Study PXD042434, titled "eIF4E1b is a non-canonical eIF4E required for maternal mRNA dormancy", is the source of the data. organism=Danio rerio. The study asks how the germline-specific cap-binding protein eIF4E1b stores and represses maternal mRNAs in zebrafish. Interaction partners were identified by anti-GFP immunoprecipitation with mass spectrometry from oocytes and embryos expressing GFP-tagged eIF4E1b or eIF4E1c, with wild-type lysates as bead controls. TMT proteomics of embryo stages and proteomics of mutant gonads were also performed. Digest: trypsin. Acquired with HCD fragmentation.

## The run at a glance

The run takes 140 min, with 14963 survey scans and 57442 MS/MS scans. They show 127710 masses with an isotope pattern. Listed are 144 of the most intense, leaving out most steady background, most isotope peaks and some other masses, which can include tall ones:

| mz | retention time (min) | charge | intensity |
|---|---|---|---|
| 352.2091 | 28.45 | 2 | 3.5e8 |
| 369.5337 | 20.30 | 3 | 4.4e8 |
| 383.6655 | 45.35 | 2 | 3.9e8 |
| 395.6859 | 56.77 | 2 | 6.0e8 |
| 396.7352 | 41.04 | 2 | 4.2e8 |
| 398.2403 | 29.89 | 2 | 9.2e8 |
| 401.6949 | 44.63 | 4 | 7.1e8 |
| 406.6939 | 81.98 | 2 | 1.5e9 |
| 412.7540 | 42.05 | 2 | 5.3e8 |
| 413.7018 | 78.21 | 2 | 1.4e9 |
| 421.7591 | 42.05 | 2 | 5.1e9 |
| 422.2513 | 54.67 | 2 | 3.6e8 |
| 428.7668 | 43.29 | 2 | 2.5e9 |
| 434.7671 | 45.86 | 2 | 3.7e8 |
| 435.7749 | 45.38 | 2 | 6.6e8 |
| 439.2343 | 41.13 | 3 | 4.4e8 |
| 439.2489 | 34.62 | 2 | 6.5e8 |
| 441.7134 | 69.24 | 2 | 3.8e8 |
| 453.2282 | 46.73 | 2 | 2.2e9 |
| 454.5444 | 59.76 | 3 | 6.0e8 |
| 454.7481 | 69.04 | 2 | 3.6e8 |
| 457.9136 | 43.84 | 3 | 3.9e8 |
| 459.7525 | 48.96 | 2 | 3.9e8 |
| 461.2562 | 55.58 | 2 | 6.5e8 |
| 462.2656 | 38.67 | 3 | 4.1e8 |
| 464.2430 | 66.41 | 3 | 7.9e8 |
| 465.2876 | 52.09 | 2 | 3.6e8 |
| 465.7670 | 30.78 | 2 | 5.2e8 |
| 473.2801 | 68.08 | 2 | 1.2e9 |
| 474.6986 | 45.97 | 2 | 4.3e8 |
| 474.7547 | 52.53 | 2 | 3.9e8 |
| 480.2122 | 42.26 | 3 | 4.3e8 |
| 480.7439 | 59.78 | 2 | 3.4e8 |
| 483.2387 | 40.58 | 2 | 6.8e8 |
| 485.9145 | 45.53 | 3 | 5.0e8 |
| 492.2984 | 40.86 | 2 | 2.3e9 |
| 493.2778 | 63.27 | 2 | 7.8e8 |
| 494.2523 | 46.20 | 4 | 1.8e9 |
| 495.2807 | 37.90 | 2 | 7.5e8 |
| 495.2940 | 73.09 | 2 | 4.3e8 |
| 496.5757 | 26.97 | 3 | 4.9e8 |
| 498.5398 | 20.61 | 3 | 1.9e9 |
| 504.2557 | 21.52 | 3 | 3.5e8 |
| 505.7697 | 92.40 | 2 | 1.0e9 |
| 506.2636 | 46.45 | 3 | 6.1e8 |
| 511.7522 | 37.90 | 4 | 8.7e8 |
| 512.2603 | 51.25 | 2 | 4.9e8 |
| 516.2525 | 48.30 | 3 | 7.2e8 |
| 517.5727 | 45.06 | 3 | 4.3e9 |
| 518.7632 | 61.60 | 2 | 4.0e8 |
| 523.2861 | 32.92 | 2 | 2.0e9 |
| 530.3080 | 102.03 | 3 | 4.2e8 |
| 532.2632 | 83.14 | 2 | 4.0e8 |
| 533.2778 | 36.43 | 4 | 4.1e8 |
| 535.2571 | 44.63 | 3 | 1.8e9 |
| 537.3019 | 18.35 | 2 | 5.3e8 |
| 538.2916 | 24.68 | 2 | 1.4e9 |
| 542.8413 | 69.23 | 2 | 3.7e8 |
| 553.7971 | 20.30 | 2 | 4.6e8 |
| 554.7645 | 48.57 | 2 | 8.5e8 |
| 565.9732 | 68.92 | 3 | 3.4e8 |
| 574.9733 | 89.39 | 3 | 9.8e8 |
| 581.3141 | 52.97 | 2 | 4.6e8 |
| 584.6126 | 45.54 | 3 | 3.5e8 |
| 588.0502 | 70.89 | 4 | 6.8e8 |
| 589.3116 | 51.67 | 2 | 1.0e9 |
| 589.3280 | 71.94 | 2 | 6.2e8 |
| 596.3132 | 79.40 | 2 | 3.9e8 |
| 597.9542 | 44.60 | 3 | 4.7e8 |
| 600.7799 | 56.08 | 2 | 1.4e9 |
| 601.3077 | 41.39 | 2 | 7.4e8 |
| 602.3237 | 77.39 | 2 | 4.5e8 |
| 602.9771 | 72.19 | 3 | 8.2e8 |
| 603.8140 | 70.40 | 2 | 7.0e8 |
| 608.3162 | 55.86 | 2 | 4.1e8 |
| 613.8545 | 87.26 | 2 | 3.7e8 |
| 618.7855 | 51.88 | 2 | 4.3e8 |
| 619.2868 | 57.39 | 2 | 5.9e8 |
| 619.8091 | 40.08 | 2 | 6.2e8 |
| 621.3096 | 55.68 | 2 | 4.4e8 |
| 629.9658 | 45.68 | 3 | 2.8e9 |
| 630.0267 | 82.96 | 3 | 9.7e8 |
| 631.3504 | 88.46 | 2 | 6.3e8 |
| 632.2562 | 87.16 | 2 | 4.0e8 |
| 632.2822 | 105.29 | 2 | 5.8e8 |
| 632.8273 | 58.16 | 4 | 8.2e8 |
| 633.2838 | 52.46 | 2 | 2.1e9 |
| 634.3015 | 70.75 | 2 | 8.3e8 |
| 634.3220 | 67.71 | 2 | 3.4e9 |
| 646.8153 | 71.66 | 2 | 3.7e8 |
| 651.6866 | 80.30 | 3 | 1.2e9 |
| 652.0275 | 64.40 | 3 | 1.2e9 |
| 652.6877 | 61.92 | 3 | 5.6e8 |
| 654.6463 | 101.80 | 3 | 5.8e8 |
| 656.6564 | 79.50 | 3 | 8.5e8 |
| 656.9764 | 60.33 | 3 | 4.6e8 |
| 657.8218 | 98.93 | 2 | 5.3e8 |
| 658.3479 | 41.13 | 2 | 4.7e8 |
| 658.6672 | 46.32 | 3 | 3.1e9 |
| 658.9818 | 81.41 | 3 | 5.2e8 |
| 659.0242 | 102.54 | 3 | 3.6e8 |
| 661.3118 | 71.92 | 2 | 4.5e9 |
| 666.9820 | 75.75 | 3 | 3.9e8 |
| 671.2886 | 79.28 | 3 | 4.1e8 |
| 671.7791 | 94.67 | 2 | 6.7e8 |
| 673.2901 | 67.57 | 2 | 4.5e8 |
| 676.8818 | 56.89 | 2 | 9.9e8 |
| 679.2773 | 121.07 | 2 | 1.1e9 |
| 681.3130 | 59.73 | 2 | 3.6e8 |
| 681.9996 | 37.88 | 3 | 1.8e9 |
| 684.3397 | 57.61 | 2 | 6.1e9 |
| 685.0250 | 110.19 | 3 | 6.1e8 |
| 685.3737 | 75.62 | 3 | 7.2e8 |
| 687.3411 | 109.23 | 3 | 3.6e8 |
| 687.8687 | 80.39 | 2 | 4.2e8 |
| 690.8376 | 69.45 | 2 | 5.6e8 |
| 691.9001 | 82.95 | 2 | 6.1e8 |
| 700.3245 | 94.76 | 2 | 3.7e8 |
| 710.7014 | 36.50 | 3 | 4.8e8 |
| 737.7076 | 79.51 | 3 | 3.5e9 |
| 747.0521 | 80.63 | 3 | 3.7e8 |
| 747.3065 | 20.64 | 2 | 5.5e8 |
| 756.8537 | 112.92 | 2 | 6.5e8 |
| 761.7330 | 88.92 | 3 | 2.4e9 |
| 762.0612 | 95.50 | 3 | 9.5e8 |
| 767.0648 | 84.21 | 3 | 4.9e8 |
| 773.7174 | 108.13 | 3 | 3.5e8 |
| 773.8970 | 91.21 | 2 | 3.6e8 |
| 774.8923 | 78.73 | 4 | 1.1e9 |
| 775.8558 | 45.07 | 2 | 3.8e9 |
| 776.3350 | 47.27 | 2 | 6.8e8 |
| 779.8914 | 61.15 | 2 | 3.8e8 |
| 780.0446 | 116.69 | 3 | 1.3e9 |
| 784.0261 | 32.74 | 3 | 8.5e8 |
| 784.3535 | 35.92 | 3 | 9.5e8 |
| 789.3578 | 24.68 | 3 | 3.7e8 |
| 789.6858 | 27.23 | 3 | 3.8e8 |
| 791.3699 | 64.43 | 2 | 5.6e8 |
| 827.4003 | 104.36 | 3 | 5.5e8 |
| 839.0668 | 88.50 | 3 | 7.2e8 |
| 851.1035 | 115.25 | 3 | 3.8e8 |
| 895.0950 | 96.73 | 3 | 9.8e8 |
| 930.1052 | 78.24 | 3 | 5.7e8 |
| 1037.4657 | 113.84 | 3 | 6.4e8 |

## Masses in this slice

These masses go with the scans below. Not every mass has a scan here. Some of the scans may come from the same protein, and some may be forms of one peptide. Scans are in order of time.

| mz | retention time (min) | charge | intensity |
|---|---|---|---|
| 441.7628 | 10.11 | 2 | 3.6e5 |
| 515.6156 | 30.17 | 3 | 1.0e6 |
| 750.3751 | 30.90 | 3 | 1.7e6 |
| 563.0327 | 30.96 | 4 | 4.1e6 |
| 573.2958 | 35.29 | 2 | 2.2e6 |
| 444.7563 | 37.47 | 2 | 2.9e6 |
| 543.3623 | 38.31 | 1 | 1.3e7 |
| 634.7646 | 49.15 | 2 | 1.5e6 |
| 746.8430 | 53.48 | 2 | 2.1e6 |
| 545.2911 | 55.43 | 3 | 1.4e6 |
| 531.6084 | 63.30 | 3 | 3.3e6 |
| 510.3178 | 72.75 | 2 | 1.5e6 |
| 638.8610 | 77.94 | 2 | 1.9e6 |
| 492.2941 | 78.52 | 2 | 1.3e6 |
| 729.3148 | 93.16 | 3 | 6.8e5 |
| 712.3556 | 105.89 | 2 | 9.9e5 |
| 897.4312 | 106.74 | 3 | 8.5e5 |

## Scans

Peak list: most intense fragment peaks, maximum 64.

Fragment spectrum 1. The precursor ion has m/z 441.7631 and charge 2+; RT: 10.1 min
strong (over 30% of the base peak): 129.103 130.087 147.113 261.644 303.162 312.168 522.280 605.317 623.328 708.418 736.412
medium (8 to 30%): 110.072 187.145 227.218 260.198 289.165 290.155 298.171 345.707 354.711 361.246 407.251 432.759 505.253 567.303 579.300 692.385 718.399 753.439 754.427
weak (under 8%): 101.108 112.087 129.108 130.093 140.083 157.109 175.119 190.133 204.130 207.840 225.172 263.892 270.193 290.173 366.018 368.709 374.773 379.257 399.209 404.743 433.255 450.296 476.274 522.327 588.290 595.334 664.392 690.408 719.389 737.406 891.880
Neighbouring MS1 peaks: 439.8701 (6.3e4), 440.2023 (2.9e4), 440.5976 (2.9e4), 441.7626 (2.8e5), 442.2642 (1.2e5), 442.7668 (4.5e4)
Marked peaks:
y1 +K 147.113
y2 +L 260.198
y3 +T 361.246
y4 +D 476.274
b2 +RI 270.193
b3 +H 407.251
b4 +D 522.280
b4^2 261.644
b5 +T 623.328
b5^2 312.168
b6 +L 736.412
b6^2 368.709
y1-H2O 129.103
y1-NH3 130.087
b4-NH3 505.253
b5-H2O 605.317
b5-H2O^2 303.162
b6-H2O 718.399
b6-NH3 719.389
a3 379.257
a5 595.334
a6 708.418
prec-H2O^2 432.759
imm(K) 101.108
imm(H) 110.072
imm(R-NH3) 112.087
Putative peptide: RIHDTLK (almost certain)
From: RING finger protein 17 (rnf17, F1R3C5)

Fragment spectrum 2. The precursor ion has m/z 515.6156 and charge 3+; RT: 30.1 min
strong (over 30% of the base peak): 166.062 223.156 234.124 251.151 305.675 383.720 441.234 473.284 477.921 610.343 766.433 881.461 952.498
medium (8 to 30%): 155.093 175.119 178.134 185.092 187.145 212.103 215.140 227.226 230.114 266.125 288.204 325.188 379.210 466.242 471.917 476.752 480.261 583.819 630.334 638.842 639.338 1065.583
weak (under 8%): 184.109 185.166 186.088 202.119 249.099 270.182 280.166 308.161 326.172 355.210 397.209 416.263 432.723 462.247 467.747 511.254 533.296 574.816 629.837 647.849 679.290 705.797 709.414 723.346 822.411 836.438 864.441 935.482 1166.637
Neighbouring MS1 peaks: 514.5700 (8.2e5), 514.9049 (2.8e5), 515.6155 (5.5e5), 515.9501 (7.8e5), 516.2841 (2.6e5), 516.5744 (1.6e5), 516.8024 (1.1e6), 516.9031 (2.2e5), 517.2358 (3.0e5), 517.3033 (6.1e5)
Marked peaks:
y1 +R 175.119
y2 +L 288.204
y3 +Q 416.263
y4 +G 473.284
y5 +H 610.343
y5^2 305.675
y6 +V 709.414
y6^2 355.210
y7 +G 766.433
y7^2 383.720
y8 +N(+0.98) 881.461
y8^2 441.234
y9 +A 952.498
y9^2 476.752
y10 +L 1065.583
y10^2 533.296
y11 +T 1166.637
y11^2 583.819
y12^2 +Q 647.849
y13^3 +H 477.921
b2 +LH 251.151
b3 +Q 379.210
b4 +T 480.261
y8-NH3 864.441
y8-NH3^2 432.723
y11-H2O^2 574.816
y12-H2O^2 638.842
y12-NH3^2 639.338
b4-H2O 462.247
a2 223.156
int(GQ) 186.088
int(TL-CO) 187.145
int(QT-CO) 202.119
int(QT-H2O) 212.103
int(TL) 215.140
int(QT) 230.114
int(HQ) 266.125
Putative peptide: LHQTLAN(+0.98)GVHGQLR (almost certain)
From: RING finger protein 17 (rnf17, F1R3C5)

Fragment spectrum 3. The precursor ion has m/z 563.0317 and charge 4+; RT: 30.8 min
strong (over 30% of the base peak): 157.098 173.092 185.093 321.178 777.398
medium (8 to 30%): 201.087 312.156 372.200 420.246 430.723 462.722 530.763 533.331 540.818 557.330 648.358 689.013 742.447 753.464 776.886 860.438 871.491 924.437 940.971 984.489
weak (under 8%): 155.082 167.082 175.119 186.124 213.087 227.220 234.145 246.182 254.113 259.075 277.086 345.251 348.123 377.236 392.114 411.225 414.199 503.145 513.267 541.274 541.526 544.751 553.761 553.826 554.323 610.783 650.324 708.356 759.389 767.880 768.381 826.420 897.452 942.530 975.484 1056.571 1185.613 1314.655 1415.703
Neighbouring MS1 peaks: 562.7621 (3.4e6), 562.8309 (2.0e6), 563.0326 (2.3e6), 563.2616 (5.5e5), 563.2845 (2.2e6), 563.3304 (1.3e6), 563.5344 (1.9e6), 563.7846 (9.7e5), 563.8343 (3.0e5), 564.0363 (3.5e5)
Marked peaks:
y2 +VK 246.182
y3 +V 345.251
y5 +PD 557.330
y7 +GK 742.447
y8 +E 871.491
y9 +A 942.530
y10 +N 1056.571
y11 +E 1185.613
y12 +E 1314.655
y13 +T 1415.703
y13^2 708.356
y14^2 +H 776.886
y15^2 +V 826.420
y17^2 +AA 897.452
y18^2 +S 940.971
y19^2 +S 984.489
y20^3 +P 689.013
y21^4 +P 541.274
b2 +SP 185.093
y14-H2O^2 767.880
y19-H2O^2 975.484
b2-H2O 167.082
a2 157.098
int(GK) 186.124
int(PD) 213.087
int(PDV) 312.156
int(PDVV) 411.225
int(PSSAA) 414.199
int(PSSAAV) 513.267
y21^4 iso1 541.526
y14-H2O^2 iso1 768.381
Putative peptide: SPPSSAAVHTEENAEGKPDVVK (almost certain)
From: RING finger protein 17 (rnf17, F1R3C5)
Probably mixed in: AEM(+15.99)EDLVSSK (2+, m/z 562.76): b2 201.087, y2 234.145, y3 321.178, b3 348.123, y4 420.246, y5 533.331, y6 648.358, y7 777.398, y8 924.437

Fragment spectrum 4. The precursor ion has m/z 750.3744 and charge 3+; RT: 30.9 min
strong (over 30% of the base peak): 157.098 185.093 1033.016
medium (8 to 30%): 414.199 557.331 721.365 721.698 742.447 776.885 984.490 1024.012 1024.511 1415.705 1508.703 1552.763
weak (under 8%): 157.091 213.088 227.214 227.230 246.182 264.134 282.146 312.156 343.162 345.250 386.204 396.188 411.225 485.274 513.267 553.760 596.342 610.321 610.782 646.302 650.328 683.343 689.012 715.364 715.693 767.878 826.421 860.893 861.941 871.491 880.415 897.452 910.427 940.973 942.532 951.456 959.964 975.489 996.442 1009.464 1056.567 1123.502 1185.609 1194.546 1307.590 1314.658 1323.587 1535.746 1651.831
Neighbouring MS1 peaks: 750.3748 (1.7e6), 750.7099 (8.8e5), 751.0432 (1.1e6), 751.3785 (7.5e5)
Same neutral mass as scan 3, at another charge and at about the same time. The peaks in common include scan 3's y12, y13, y14^2, y15^2, y17^2, y18^2, y19^2 and y20^3.
Marked peaks:
y2 +VK 246.182
y3 +V 345.250
y5 +PD 557.331
y7 +GK 742.447
y8 +E 871.491
y9 +A 942.532
y10 +N 1056.567
y11 +E 1185.609
y12 +E 1314.658
y13 +T 1415.705
y14 +H 1552.763
y14^2 776.885
y15 +V 1651.831
y15^2 826.421
y16^2 +A 861.941
y17^2 +A 897.452
y18^2 +S 940.973
y19^2 +S 984.490
y20^2 +P 1033.016
y20^3 689.012
y21^3 +P 721.365
b2 +SP 185.093
b3 +P 282.146
b13 1307.590
y14-NH3 1535.746
y14-H2O^2 767.878
y19-H2O^2 975.489
y20-H2O^2 1024.012
y20-NH3^2 1024.511
b3-H2O 264.134
a2 157.098
int(PD) 213.088
int(PDV) 312.156
int(PSSA) 343.162
int(AEGK) 386.204
int(PDVV) 411.225
int(PSSAA) 414.199
int(PSSAAV) 513.267
y21^3 iso1 721.698
Putative peptide: SPPSSAAVHTEENAEGKPDVVK (almost certain)
From: RING finger protein 17 (rnf17, F1R3C5)

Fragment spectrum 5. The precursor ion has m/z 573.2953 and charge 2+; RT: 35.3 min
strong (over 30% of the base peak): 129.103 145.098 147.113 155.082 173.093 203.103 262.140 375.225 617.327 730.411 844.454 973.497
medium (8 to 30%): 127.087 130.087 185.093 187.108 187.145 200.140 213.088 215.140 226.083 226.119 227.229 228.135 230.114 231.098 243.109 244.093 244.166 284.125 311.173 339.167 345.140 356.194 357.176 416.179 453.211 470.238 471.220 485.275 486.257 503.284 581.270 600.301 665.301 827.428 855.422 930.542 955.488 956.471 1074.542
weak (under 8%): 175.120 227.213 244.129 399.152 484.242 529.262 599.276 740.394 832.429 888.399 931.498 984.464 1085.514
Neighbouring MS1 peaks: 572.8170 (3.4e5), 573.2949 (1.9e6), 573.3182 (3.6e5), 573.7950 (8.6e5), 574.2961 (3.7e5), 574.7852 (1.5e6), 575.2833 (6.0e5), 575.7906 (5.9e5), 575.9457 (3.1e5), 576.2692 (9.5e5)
Marked peaks:
y1 +K 147.113
y2 +D 262.140
y3 +L 375.225
y4 +Q 503.284
y5 +N 617.327
y6 +L 730.411
y7 +N 844.454
y8 +E 973.497
y9 +T 1074.542
b2 +AT 173.093
b4 +EN 416.179
b5 +L 529.262
y1-H2O 129.103
y1-NH3 130.087
y2-H2O 244.129
y4-H2O 485.275
y4-NH3 486.257
y5-NH3 600.301
y7-NH3 827.428
y8-H2O 955.488
y8-NH3 956.471
b2-H2O 155.082
b3-H2O 284.125
b4-NH3 399.152
a2 145.098
int(NL-CO) 200.140
int(TE-CO) 203.103
int(TE-H2O) 213.088
int(EN-H2O) 226.083
int(NL) 228.135
int(TE) 231.098
int(NQ) 243.109
int(EN) 244.093
int(ENL-H2O) 339.167
int(TEN) 345.140
int(LNQ) 356.194
int(ENL) 357.176
int(NLNQ) 470.238
int(ENLN) 471.220
Putative peptide: ATENLNQLDK (almost certain)
From: RING finger protein 17 (rnf17, F1R3C5)

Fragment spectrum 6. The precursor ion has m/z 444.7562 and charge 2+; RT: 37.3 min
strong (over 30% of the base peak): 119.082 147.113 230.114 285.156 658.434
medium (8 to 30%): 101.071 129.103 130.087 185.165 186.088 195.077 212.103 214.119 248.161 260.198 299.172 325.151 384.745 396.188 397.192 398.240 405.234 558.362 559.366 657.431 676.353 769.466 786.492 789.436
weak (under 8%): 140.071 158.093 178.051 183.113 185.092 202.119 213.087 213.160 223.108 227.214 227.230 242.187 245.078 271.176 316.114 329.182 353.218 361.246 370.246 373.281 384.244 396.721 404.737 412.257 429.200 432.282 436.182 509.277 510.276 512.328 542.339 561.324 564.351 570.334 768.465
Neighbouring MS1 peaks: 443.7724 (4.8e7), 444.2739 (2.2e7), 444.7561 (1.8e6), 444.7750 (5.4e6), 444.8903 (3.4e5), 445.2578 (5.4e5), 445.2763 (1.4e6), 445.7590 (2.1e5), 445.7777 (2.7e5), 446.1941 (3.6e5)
Marked peaks:
y1 +K 147.113
y2 +T 248.161
y3 +L 361.246
y4 +A 432.282
y5 +E 561.324
y6 +D 676.353
y7 +L 789.436
b2 +VL 213.160
y1-H2O 129.103
y1-NH3 130.087
a2 185.165
Putative peptide: VLDEALTK (highly likely)
From: RING finger protein 17 (rnf17, F1R3C5)
Probably mixed in: TQVNALIK (2+, m/z 443.77): b2 230.114, y2 260.198, b3 329.182, y3 373.281, y5 558.362, y6 657.431

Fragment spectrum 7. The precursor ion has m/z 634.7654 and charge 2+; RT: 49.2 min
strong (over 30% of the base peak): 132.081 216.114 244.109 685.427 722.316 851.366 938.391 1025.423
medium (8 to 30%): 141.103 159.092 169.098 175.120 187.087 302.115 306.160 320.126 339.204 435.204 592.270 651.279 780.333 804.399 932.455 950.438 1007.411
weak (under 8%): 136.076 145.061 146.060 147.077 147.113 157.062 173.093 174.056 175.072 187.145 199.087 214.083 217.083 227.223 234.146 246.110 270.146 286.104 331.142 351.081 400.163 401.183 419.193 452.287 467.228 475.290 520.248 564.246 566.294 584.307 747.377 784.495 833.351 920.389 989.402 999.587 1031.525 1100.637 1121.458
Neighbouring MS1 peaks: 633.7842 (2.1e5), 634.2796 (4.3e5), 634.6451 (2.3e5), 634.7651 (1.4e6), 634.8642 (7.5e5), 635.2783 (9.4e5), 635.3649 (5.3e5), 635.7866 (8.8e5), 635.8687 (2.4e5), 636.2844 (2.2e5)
Marked peaks:
y1 +R 175.120
y2 +M 306.160
y3 +E 435.204
y4 +E 564.246
y5 +S 651.279
y6 +A 722.316
y7 +E 851.366
y8 +S 938.391
y9 +S 1025.423
b2 +GW 244.109
b3 +S 331.142
y7-H2O 833.351
y8-H2O 920.389
y9-H2O 1007.411
b4-H2O 400.163
a2 216.114
int(SS-CO) 147.077
int(SS-H2O) 157.062
int(SS) 175.072
int(SE) 217.083
imm(W) 159.092
Putative peptide: GWSSEASEEMR (almost certain)
From: RING finger protein 17 (rnf17, F1R3C5)

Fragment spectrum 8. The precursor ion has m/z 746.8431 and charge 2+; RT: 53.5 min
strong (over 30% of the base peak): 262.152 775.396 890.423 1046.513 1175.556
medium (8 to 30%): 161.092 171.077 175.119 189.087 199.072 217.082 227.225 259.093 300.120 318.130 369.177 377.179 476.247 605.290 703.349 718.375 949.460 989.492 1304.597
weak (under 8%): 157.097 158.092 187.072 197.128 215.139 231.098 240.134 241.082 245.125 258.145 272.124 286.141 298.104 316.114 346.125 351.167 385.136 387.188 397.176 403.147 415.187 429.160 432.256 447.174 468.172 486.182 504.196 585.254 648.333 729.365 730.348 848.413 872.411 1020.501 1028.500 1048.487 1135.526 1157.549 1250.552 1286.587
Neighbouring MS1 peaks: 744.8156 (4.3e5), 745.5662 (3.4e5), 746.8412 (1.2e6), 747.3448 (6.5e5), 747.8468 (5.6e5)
Marked peaks:
y1 +R 175.119
y2 +S 262.152
y3 +D 377.179
y4 +V 476.247
y5 +E 605.290
y6 +L 718.375
y7 +G 775.396
y8 +D 890.423
y9 +V 989.492
y10 +G 1046.513
y11 +E 1175.556
y12 +E 1304.597
b2 +TS 189.087
b3 +E 318.130
b4 +E 447.174
b5 +G 504.196
y1-NH3 158.092
y2-NH3 245.125
y8-H2O 872.411
y10-H2O 1028.500
y11-H2O 1157.549
y12-H2O 1286.587
b2-H2O 171.077
b3-H2O 300.120
b4-H2O 429.160
b5-H2O 486.182
b6-H2O 585.254
a2 161.092
int(GV) 157.097
int(EG) 187.072
int(SE-H2O) 199.072
int(SE) 217.082
int(EE-CO) 231.098
int(EE-H2O) 241.082
int(EE) 259.093
int(GVD) 272.124
int(EGV) 286.141
int(EEG-H2O) 298.104
int(EEG) 316.114
int(SEE) 346.125
int(SEEG) 403.147
Putative peptide: TSEEGVDGLEVDSR (almost certain)
From: RING finger protein 17 (rnf17, F1R3C5)

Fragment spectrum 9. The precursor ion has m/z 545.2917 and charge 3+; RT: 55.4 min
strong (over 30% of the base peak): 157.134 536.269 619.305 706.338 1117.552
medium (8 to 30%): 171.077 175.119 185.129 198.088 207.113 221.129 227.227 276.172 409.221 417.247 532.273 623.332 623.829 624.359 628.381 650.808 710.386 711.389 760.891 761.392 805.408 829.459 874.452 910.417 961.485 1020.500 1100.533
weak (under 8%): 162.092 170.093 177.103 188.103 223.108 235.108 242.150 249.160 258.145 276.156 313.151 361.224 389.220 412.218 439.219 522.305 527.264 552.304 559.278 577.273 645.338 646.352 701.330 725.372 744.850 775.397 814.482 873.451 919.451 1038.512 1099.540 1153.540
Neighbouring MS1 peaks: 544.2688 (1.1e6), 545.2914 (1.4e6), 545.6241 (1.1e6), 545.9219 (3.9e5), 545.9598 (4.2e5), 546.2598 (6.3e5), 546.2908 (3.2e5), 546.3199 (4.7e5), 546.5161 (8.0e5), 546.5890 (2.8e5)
Marked peaks:
y1 +R 175.119
y3 +LE 417.247
y4 +D 532.273
y5 +S 619.305
y6 +S 706.338
y7 +V 805.408
y8 +N 919.451
y9 +T 1020.500
y10 +P 1117.552
y10^2 559.278
y11^2 +K 623.332
y13^2 +GF 725.372
y14^2 +A 760.891
b2 +LA 185.129
b3 +G 242.150
b4 +F 389.220
b8 829.459
y10-H2O 1099.540
y10-NH3 1100.533
a2 157.134
a4 361.224
int(FK) 276.172
int(PTN) 313.151
int(PTNV) 412.218
y11^2 iso1 623.829
y14^2 iso1 761.392
Putative peptide: LAGFKPTNVSSDLER (almost certain)
From: RING finger protein 17 (rnf17, F1R3C5)
Probably mixed in: FSTFDKDQDLYEK (3+, m/z 545.92): b2 235.108, y2 276.156, y3 439.219, y4 552.304, y7 910.417, y8 1038.512, y9 1153.540

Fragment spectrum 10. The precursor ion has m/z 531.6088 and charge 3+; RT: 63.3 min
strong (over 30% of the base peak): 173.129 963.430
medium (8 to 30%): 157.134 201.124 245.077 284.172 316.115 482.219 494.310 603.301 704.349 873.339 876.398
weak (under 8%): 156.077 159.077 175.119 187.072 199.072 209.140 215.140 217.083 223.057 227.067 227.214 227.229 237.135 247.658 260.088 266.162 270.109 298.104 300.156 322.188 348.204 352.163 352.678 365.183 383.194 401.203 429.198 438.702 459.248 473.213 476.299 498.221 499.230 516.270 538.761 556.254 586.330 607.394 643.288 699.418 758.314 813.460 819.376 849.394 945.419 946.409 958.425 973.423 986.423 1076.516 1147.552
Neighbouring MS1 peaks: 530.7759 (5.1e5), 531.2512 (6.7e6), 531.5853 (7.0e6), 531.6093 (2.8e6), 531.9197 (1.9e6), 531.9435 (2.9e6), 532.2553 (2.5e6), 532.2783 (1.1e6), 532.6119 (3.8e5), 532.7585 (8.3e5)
Marked peaks:
y2 +HK 284.172
y4 +PL 494.310
y4^2 247.658
y5 +I 607.394
b2 +HV 237.135
b3 +D 352.163
b4 +F 499.230
b5 +G 556.254
b6 +S 643.288
b7 +D 758.314
b8 +D 873.339
b9 +I 986.423
y2-H2O 266.162
y4-H2O 476.299
a2 209.140
a9 958.425
Putative peptide: HVDFGSDDIIPLHK (almost certain)
From: RING finger protein 17 (rnf17, F1R3C5)

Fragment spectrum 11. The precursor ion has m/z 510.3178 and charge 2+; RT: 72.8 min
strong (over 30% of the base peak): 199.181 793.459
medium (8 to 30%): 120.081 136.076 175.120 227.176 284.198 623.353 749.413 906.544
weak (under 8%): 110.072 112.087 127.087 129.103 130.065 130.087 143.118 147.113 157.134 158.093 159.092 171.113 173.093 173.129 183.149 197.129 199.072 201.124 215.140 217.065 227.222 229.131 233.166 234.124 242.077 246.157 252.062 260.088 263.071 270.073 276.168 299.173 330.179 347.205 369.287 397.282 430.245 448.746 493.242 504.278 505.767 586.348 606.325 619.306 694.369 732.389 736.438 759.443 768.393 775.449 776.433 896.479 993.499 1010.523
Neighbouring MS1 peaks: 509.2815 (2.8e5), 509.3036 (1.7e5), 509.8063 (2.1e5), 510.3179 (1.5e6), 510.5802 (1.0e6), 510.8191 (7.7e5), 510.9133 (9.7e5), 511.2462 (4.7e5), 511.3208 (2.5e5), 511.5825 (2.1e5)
Marked peaks:
y1 +R 175.120
y2 +A 246.157
y3 +T 347.205
y5 +IY 623.353
y6 +L 736.438
y7 +G 793.459
y8 +I 906.544
b2 +II 227.176
b3 +G 284.198
b4 +L 397.282
y1-NH3 158.093
y2-NH3 229.131
y3-NH3 330.179
y4-NH3 493.242
y5-NH3 606.325
y7-H2O 775.449
y7-NH3 776.433
a2 199.181
a4 369.287
int(IG-CO) 143.118
int(IG) 171.113
int(TA) 173.093
imm(R-NH3) 112.087
imm(Y) 136.076
Putative peptide: IIGLIYTAR (almost certain)
From: RING finger protein 17 (rnf17, F1R3C5)

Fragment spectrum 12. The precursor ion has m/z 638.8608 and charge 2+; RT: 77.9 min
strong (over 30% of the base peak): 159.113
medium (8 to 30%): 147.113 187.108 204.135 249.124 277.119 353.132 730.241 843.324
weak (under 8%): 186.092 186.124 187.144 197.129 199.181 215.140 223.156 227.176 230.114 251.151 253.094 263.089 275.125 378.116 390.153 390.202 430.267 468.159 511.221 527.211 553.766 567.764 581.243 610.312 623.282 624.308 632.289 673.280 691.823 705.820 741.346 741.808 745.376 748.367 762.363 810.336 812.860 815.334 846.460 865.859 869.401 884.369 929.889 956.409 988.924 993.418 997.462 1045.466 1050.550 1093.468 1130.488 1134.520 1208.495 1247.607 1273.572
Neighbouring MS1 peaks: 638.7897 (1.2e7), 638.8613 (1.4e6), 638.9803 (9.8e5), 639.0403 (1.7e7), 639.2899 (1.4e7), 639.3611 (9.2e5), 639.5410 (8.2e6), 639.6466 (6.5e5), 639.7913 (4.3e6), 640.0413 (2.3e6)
Marked peaks:
y1 +K 147.113
y4 +PSV 430.267
y8 846.460
y10 +GF 1050.550
b2 +IL 227.176
a2 199.181
Putative peptide: ILGFSEVTPSVK (about even)
From: RING finger protein 17 (rnf17, F1R3C5), if the peptide is right

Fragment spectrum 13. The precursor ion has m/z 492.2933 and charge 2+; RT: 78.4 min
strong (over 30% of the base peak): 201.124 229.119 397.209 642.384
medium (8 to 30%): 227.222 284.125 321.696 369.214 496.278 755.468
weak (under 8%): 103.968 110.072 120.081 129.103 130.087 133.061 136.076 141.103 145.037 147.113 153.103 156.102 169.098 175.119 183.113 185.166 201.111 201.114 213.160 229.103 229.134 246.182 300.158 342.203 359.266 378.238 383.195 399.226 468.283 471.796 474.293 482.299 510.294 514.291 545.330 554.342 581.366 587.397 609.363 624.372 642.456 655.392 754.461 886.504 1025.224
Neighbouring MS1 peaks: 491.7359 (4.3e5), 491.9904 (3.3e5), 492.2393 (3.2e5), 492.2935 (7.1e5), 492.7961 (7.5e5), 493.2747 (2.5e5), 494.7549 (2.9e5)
Marked peaks:
y1 +K 147.113
y2 +V 246.182
y3 +L 359.266
y4 +D 474.293
y5 +A 545.330
y6 +P 642.384
y6^2 321.696
y7 +I 755.468
y7^2 378.238
b2 +DI 229.119
b3 +I 342.203
b5 +PA 510.294
y1-H2O 129.103
y1-NH3 130.087
y6-H2O 624.372
a2 201.124
a5 482.299
int(PA-CO) 141.103
int(PA) 169.098
int(LV-CO) 185.166
int(LV) 213.160
int(PAD) 284.125
int(ADL) 300.158
int(IPAD) 397.209
int(ADLV) 399.226
int(PADLV) 496.278
Putative peptide: DIIPADLVK (almost certain)
From: RING finger protein 17 (rnf17, F1R3C5)

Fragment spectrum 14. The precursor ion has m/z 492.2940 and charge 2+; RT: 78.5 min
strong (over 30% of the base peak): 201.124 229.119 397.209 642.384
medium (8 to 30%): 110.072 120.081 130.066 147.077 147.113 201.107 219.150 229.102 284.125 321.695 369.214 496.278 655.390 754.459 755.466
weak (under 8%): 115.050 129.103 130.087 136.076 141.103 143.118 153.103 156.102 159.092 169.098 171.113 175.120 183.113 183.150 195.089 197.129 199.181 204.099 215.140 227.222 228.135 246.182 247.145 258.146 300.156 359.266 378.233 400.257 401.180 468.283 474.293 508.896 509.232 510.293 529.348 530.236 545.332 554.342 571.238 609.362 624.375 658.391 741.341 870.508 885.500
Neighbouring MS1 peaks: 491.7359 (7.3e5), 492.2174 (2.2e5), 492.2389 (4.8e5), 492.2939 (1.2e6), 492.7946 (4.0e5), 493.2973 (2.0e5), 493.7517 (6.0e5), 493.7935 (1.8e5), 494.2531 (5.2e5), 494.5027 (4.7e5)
The same precursor as scan 13 and at about the same time. Recurring here: scan 13's y1, y2, y3, y4, y5, y6, y6^2 and y7.
Marked peaks:
y1 +K 147.113
y2 +V 246.182
y3 +L 359.266
y4 +D 474.293
y5 +A 545.332
y6 +P 642.384
y6^2 321.695
y7 +I 755.466
b2 +DI 229.119
b5 +IPA 510.293
y1-H2O 129.103
y1-NH3 130.087
y6-H2O 624.375
a2 201.124
int(PA-CO) 141.103
int(PA) 169.098
int(PAD) 284.125
int(ADL) 300.156
int(IPAD) 397.209
int(PADLV) 496.278
Putative peptide: DIIPADLVK (almost certain)
From: RING finger protein 17 (rnf17, F1R3C5)

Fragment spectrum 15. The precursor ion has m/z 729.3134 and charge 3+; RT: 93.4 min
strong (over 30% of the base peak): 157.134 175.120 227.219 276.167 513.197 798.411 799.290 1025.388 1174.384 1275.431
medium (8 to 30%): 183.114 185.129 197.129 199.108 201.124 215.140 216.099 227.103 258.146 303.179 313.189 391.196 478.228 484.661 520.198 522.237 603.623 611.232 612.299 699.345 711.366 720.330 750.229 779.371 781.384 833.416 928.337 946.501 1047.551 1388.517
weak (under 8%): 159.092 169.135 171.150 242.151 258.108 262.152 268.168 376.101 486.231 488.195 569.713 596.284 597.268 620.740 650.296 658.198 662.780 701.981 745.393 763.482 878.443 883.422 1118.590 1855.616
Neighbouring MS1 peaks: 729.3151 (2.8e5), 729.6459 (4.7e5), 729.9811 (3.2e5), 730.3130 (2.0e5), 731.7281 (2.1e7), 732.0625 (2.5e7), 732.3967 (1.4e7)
Marked peaks:
y1 +R 175.120
y2 +T 276.167
y3 +D 391.196
y4 +M 522.237
y5 +Q 650.296
y6 +C[+45.9877] 799.290
y7 +E 928.337
y8 +P 1025.388
y8^2 513.197
y9 +C[+45.9877] 1174.384
y10 +T 1275.431
y11 +I 1388.517
b2 +AL 185.129
b3 +Q 313.189
b7 699.345
b8 +V 798.411
b8-NH3 781.384
a2 157.134
int(IT-H2O) 197.129
int(PE-CO) 199.108
int(IT) 215.140
int(QS) 216.099
int(PE) 227.103
int(LQ) 242.151
int(C[+45.9877]PE) 376.101
int(PEC[+45.9877]QMD) 750.229
Putative peptide: ALQSQGNVITC[+45.9877]PEC[+45.9877]QMDTR (highly likely)
From: RING finger protein 17 (rnf17, F1R3C5)

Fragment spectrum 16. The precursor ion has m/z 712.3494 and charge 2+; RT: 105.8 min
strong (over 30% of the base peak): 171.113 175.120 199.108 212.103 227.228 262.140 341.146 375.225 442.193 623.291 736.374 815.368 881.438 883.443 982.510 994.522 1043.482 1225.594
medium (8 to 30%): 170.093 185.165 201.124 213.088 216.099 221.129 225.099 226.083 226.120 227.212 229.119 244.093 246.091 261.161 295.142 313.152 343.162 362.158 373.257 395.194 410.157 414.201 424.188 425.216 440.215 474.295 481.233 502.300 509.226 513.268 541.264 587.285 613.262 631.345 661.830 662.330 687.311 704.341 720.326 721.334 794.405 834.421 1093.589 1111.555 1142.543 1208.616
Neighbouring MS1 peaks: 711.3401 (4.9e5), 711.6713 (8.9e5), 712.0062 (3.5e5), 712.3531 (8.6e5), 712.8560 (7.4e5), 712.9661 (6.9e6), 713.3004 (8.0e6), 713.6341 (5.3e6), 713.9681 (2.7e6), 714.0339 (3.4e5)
Marked peaks:
y2 +DK 262.140
y3 +L 375.225
y4 +V 474.295
y5 +C[+45.9877] 623.291
y6 +L 736.374
y7 +F 883.443
y8 +V 982.510
y9 +E 1111.555
y10 +N 1225.594
y11^2 +P 661.830
b2 +TP 199.108
b3 +N 313.152
b4 +E 442.193
b5 +V 541.264
b3-H2O 295.142
b4-H2O 424.188
a2 171.113
a4 414.201
a5 513.268
int(PNE) 341.146
int(NEV) 343.162
int(LC[+45.9877]V) 362.158
int(FLC[+45.9877]) 410.157
int(PNEV) 440.215
int(VFLC[+45.9877]) 509.226
int(PNEVF) 587.285
y11^2 iso1 662.330
Putative peptide: TPNEVFLC[+45.9877]VLDK (highly likely)
From: RING finger protein 17 (rnf17, F1R3C5)

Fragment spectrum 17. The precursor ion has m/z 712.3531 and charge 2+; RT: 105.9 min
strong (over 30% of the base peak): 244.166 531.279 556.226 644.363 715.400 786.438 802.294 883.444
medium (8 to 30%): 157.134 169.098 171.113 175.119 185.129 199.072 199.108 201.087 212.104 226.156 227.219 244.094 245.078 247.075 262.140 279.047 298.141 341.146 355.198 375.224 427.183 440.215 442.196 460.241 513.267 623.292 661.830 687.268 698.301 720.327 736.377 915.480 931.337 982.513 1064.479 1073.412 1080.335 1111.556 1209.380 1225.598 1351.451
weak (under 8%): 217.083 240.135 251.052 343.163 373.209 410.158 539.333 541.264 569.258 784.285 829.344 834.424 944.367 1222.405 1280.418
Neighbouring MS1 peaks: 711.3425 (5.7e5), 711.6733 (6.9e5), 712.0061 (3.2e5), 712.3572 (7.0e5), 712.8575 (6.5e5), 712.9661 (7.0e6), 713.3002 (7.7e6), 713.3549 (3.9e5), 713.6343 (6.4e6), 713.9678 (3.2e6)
The same precursor as scan 16 and at about the same time. Shared peaks include scan 16's y3, y5, y6, y7, y8, y9, y10 and y11^2.
Marked peaks:
y2 +DK 262.140
y3 +L 375.224
y5 +C[+45.9877]V 623.292
y6 +L 736.377
y7 +F 883.444
y8 +V 982.513
y9 +E 1111.556
y10 +N 1225.598
y11^2 +P 661.830
b2 +TP 199.108
b4 +NE 442.196
b5 +V 541.264
a2 171.113
a5 513.267
Putative peptide: TPNEVFLC[+45.9877]VLDK (highly likely)
From: RING finger protein 17 (rnf17, F1R3C5)

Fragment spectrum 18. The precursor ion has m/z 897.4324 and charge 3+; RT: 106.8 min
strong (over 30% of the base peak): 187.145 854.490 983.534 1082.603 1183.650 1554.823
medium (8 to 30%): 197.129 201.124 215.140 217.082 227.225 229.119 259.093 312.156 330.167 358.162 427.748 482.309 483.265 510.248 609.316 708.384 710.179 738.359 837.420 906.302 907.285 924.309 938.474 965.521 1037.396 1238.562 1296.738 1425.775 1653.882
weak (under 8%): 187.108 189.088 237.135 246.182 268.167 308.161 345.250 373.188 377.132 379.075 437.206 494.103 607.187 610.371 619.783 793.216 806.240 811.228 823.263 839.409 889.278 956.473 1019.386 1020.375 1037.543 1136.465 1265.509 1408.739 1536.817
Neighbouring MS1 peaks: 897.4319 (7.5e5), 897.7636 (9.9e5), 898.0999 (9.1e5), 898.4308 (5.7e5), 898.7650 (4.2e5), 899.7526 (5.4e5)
Marked peaks:
y2 +VK 246.182
y3 +V 345.250
y4 +H 482.309
y5 +Q 610.371
y7 +PF 854.490
y7^2 427.748
y8 +E 983.534
y9 +V 1082.603
y10 +T 1183.650
y11 +I 1296.738
y12 +E 1425.775
y13 +E 1554.823
y14 +V 1653.882
b2 +IT 215.140
b3 +D 330.167
b8 924.309
b9 +I 1037.396
b10 +V 1136.465
b11 +E 1265.509
y8-H2O 965.521
y8-H2O^2 483.265
y12-NH3 1408.739
y13-H2O 1536.817
b2-H2O 197.129
b3-H2O 312.156
b8-H2O 906.302
b8-NH3 907.285
b9-H2O 1019.386
b9-NH3 1020.375
a2 187.145
int(TD-CO) 189.088
int(TV) 201.124
int(TD) 217.082
int(VE) 229.119
int(HV) 237.135
int(EE) 259.093
int(VEE) 358.162
int(PFQ) 373.188
int(NC[+45.9877]I) 377.132
int(DNC[+45.9877]) 379.075
int(DDNC[+45.9877]) 494.103
int(PFQH) 510.248
int(PFQHV) 609.316
int(PFQHVV) 708.384
Putative peptide: ITDTDDNC[+45.9877]IVEEITVEPFQHVVK (highly likely)
From: RING finger protein 17 (rnf17, F1R3C5)

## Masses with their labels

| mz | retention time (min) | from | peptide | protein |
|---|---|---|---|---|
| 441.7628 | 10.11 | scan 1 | RIHDTLK | rnf17 |
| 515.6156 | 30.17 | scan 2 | LHQTLAN(+0.98)GVHGQLR | rnf17 |
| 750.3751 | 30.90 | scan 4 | SPPSSAAVHTEENAEGKPDVVK | rnf17 |
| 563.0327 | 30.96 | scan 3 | SPPSSAAVHTEENAEGKPDVVK | rnf17 |
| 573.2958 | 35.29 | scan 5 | ATENLNQLDK | rnf17 |
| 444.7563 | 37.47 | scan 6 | VLDEALTK | rnf17 |
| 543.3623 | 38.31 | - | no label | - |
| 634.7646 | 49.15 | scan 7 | GWSSEASEEMR | rnf17 |
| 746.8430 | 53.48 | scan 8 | TSEEGVDGLEVDSR | rnf17 |
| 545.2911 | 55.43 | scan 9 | LAGFKPTNVSSDLER | rnf17 |
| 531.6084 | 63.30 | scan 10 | HVDFGSDDIIPLHK | rnf17 |
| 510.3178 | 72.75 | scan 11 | IIGLIYTAR | rnf17 |
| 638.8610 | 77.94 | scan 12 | ILGFSEVTPSVK (only a guess) | rnf17, if the peptide is right |
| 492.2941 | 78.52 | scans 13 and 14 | DIIPADLVK | rnf17 |
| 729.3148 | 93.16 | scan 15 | ALQSQGNVITC[+45.9877]PEC[+45.9877]QMDTR | rnf17 |
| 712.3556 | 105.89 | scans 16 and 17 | TPNEVFLC[+45.9877]VLDK | rnf17 |
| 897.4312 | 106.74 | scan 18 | ITDTDDNC[+45.9877]IVEEITVEPFQHVVK | rnf17 |

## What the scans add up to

- Scans 1, 2, 3, 4, 5, 6, 7, 8, 9, 10, 11, 13, 14, 15, 16, 17 and 18: 14 peptides of RING finger protein 17 (rnf17, F1R3C5). These scans cover residues 43-84, 103-156, 280-302, 536-555, 893-899, 1337-1348, 1415-1428 and 1448-1462 of its 1521 residues. Scan 12 may belong here too.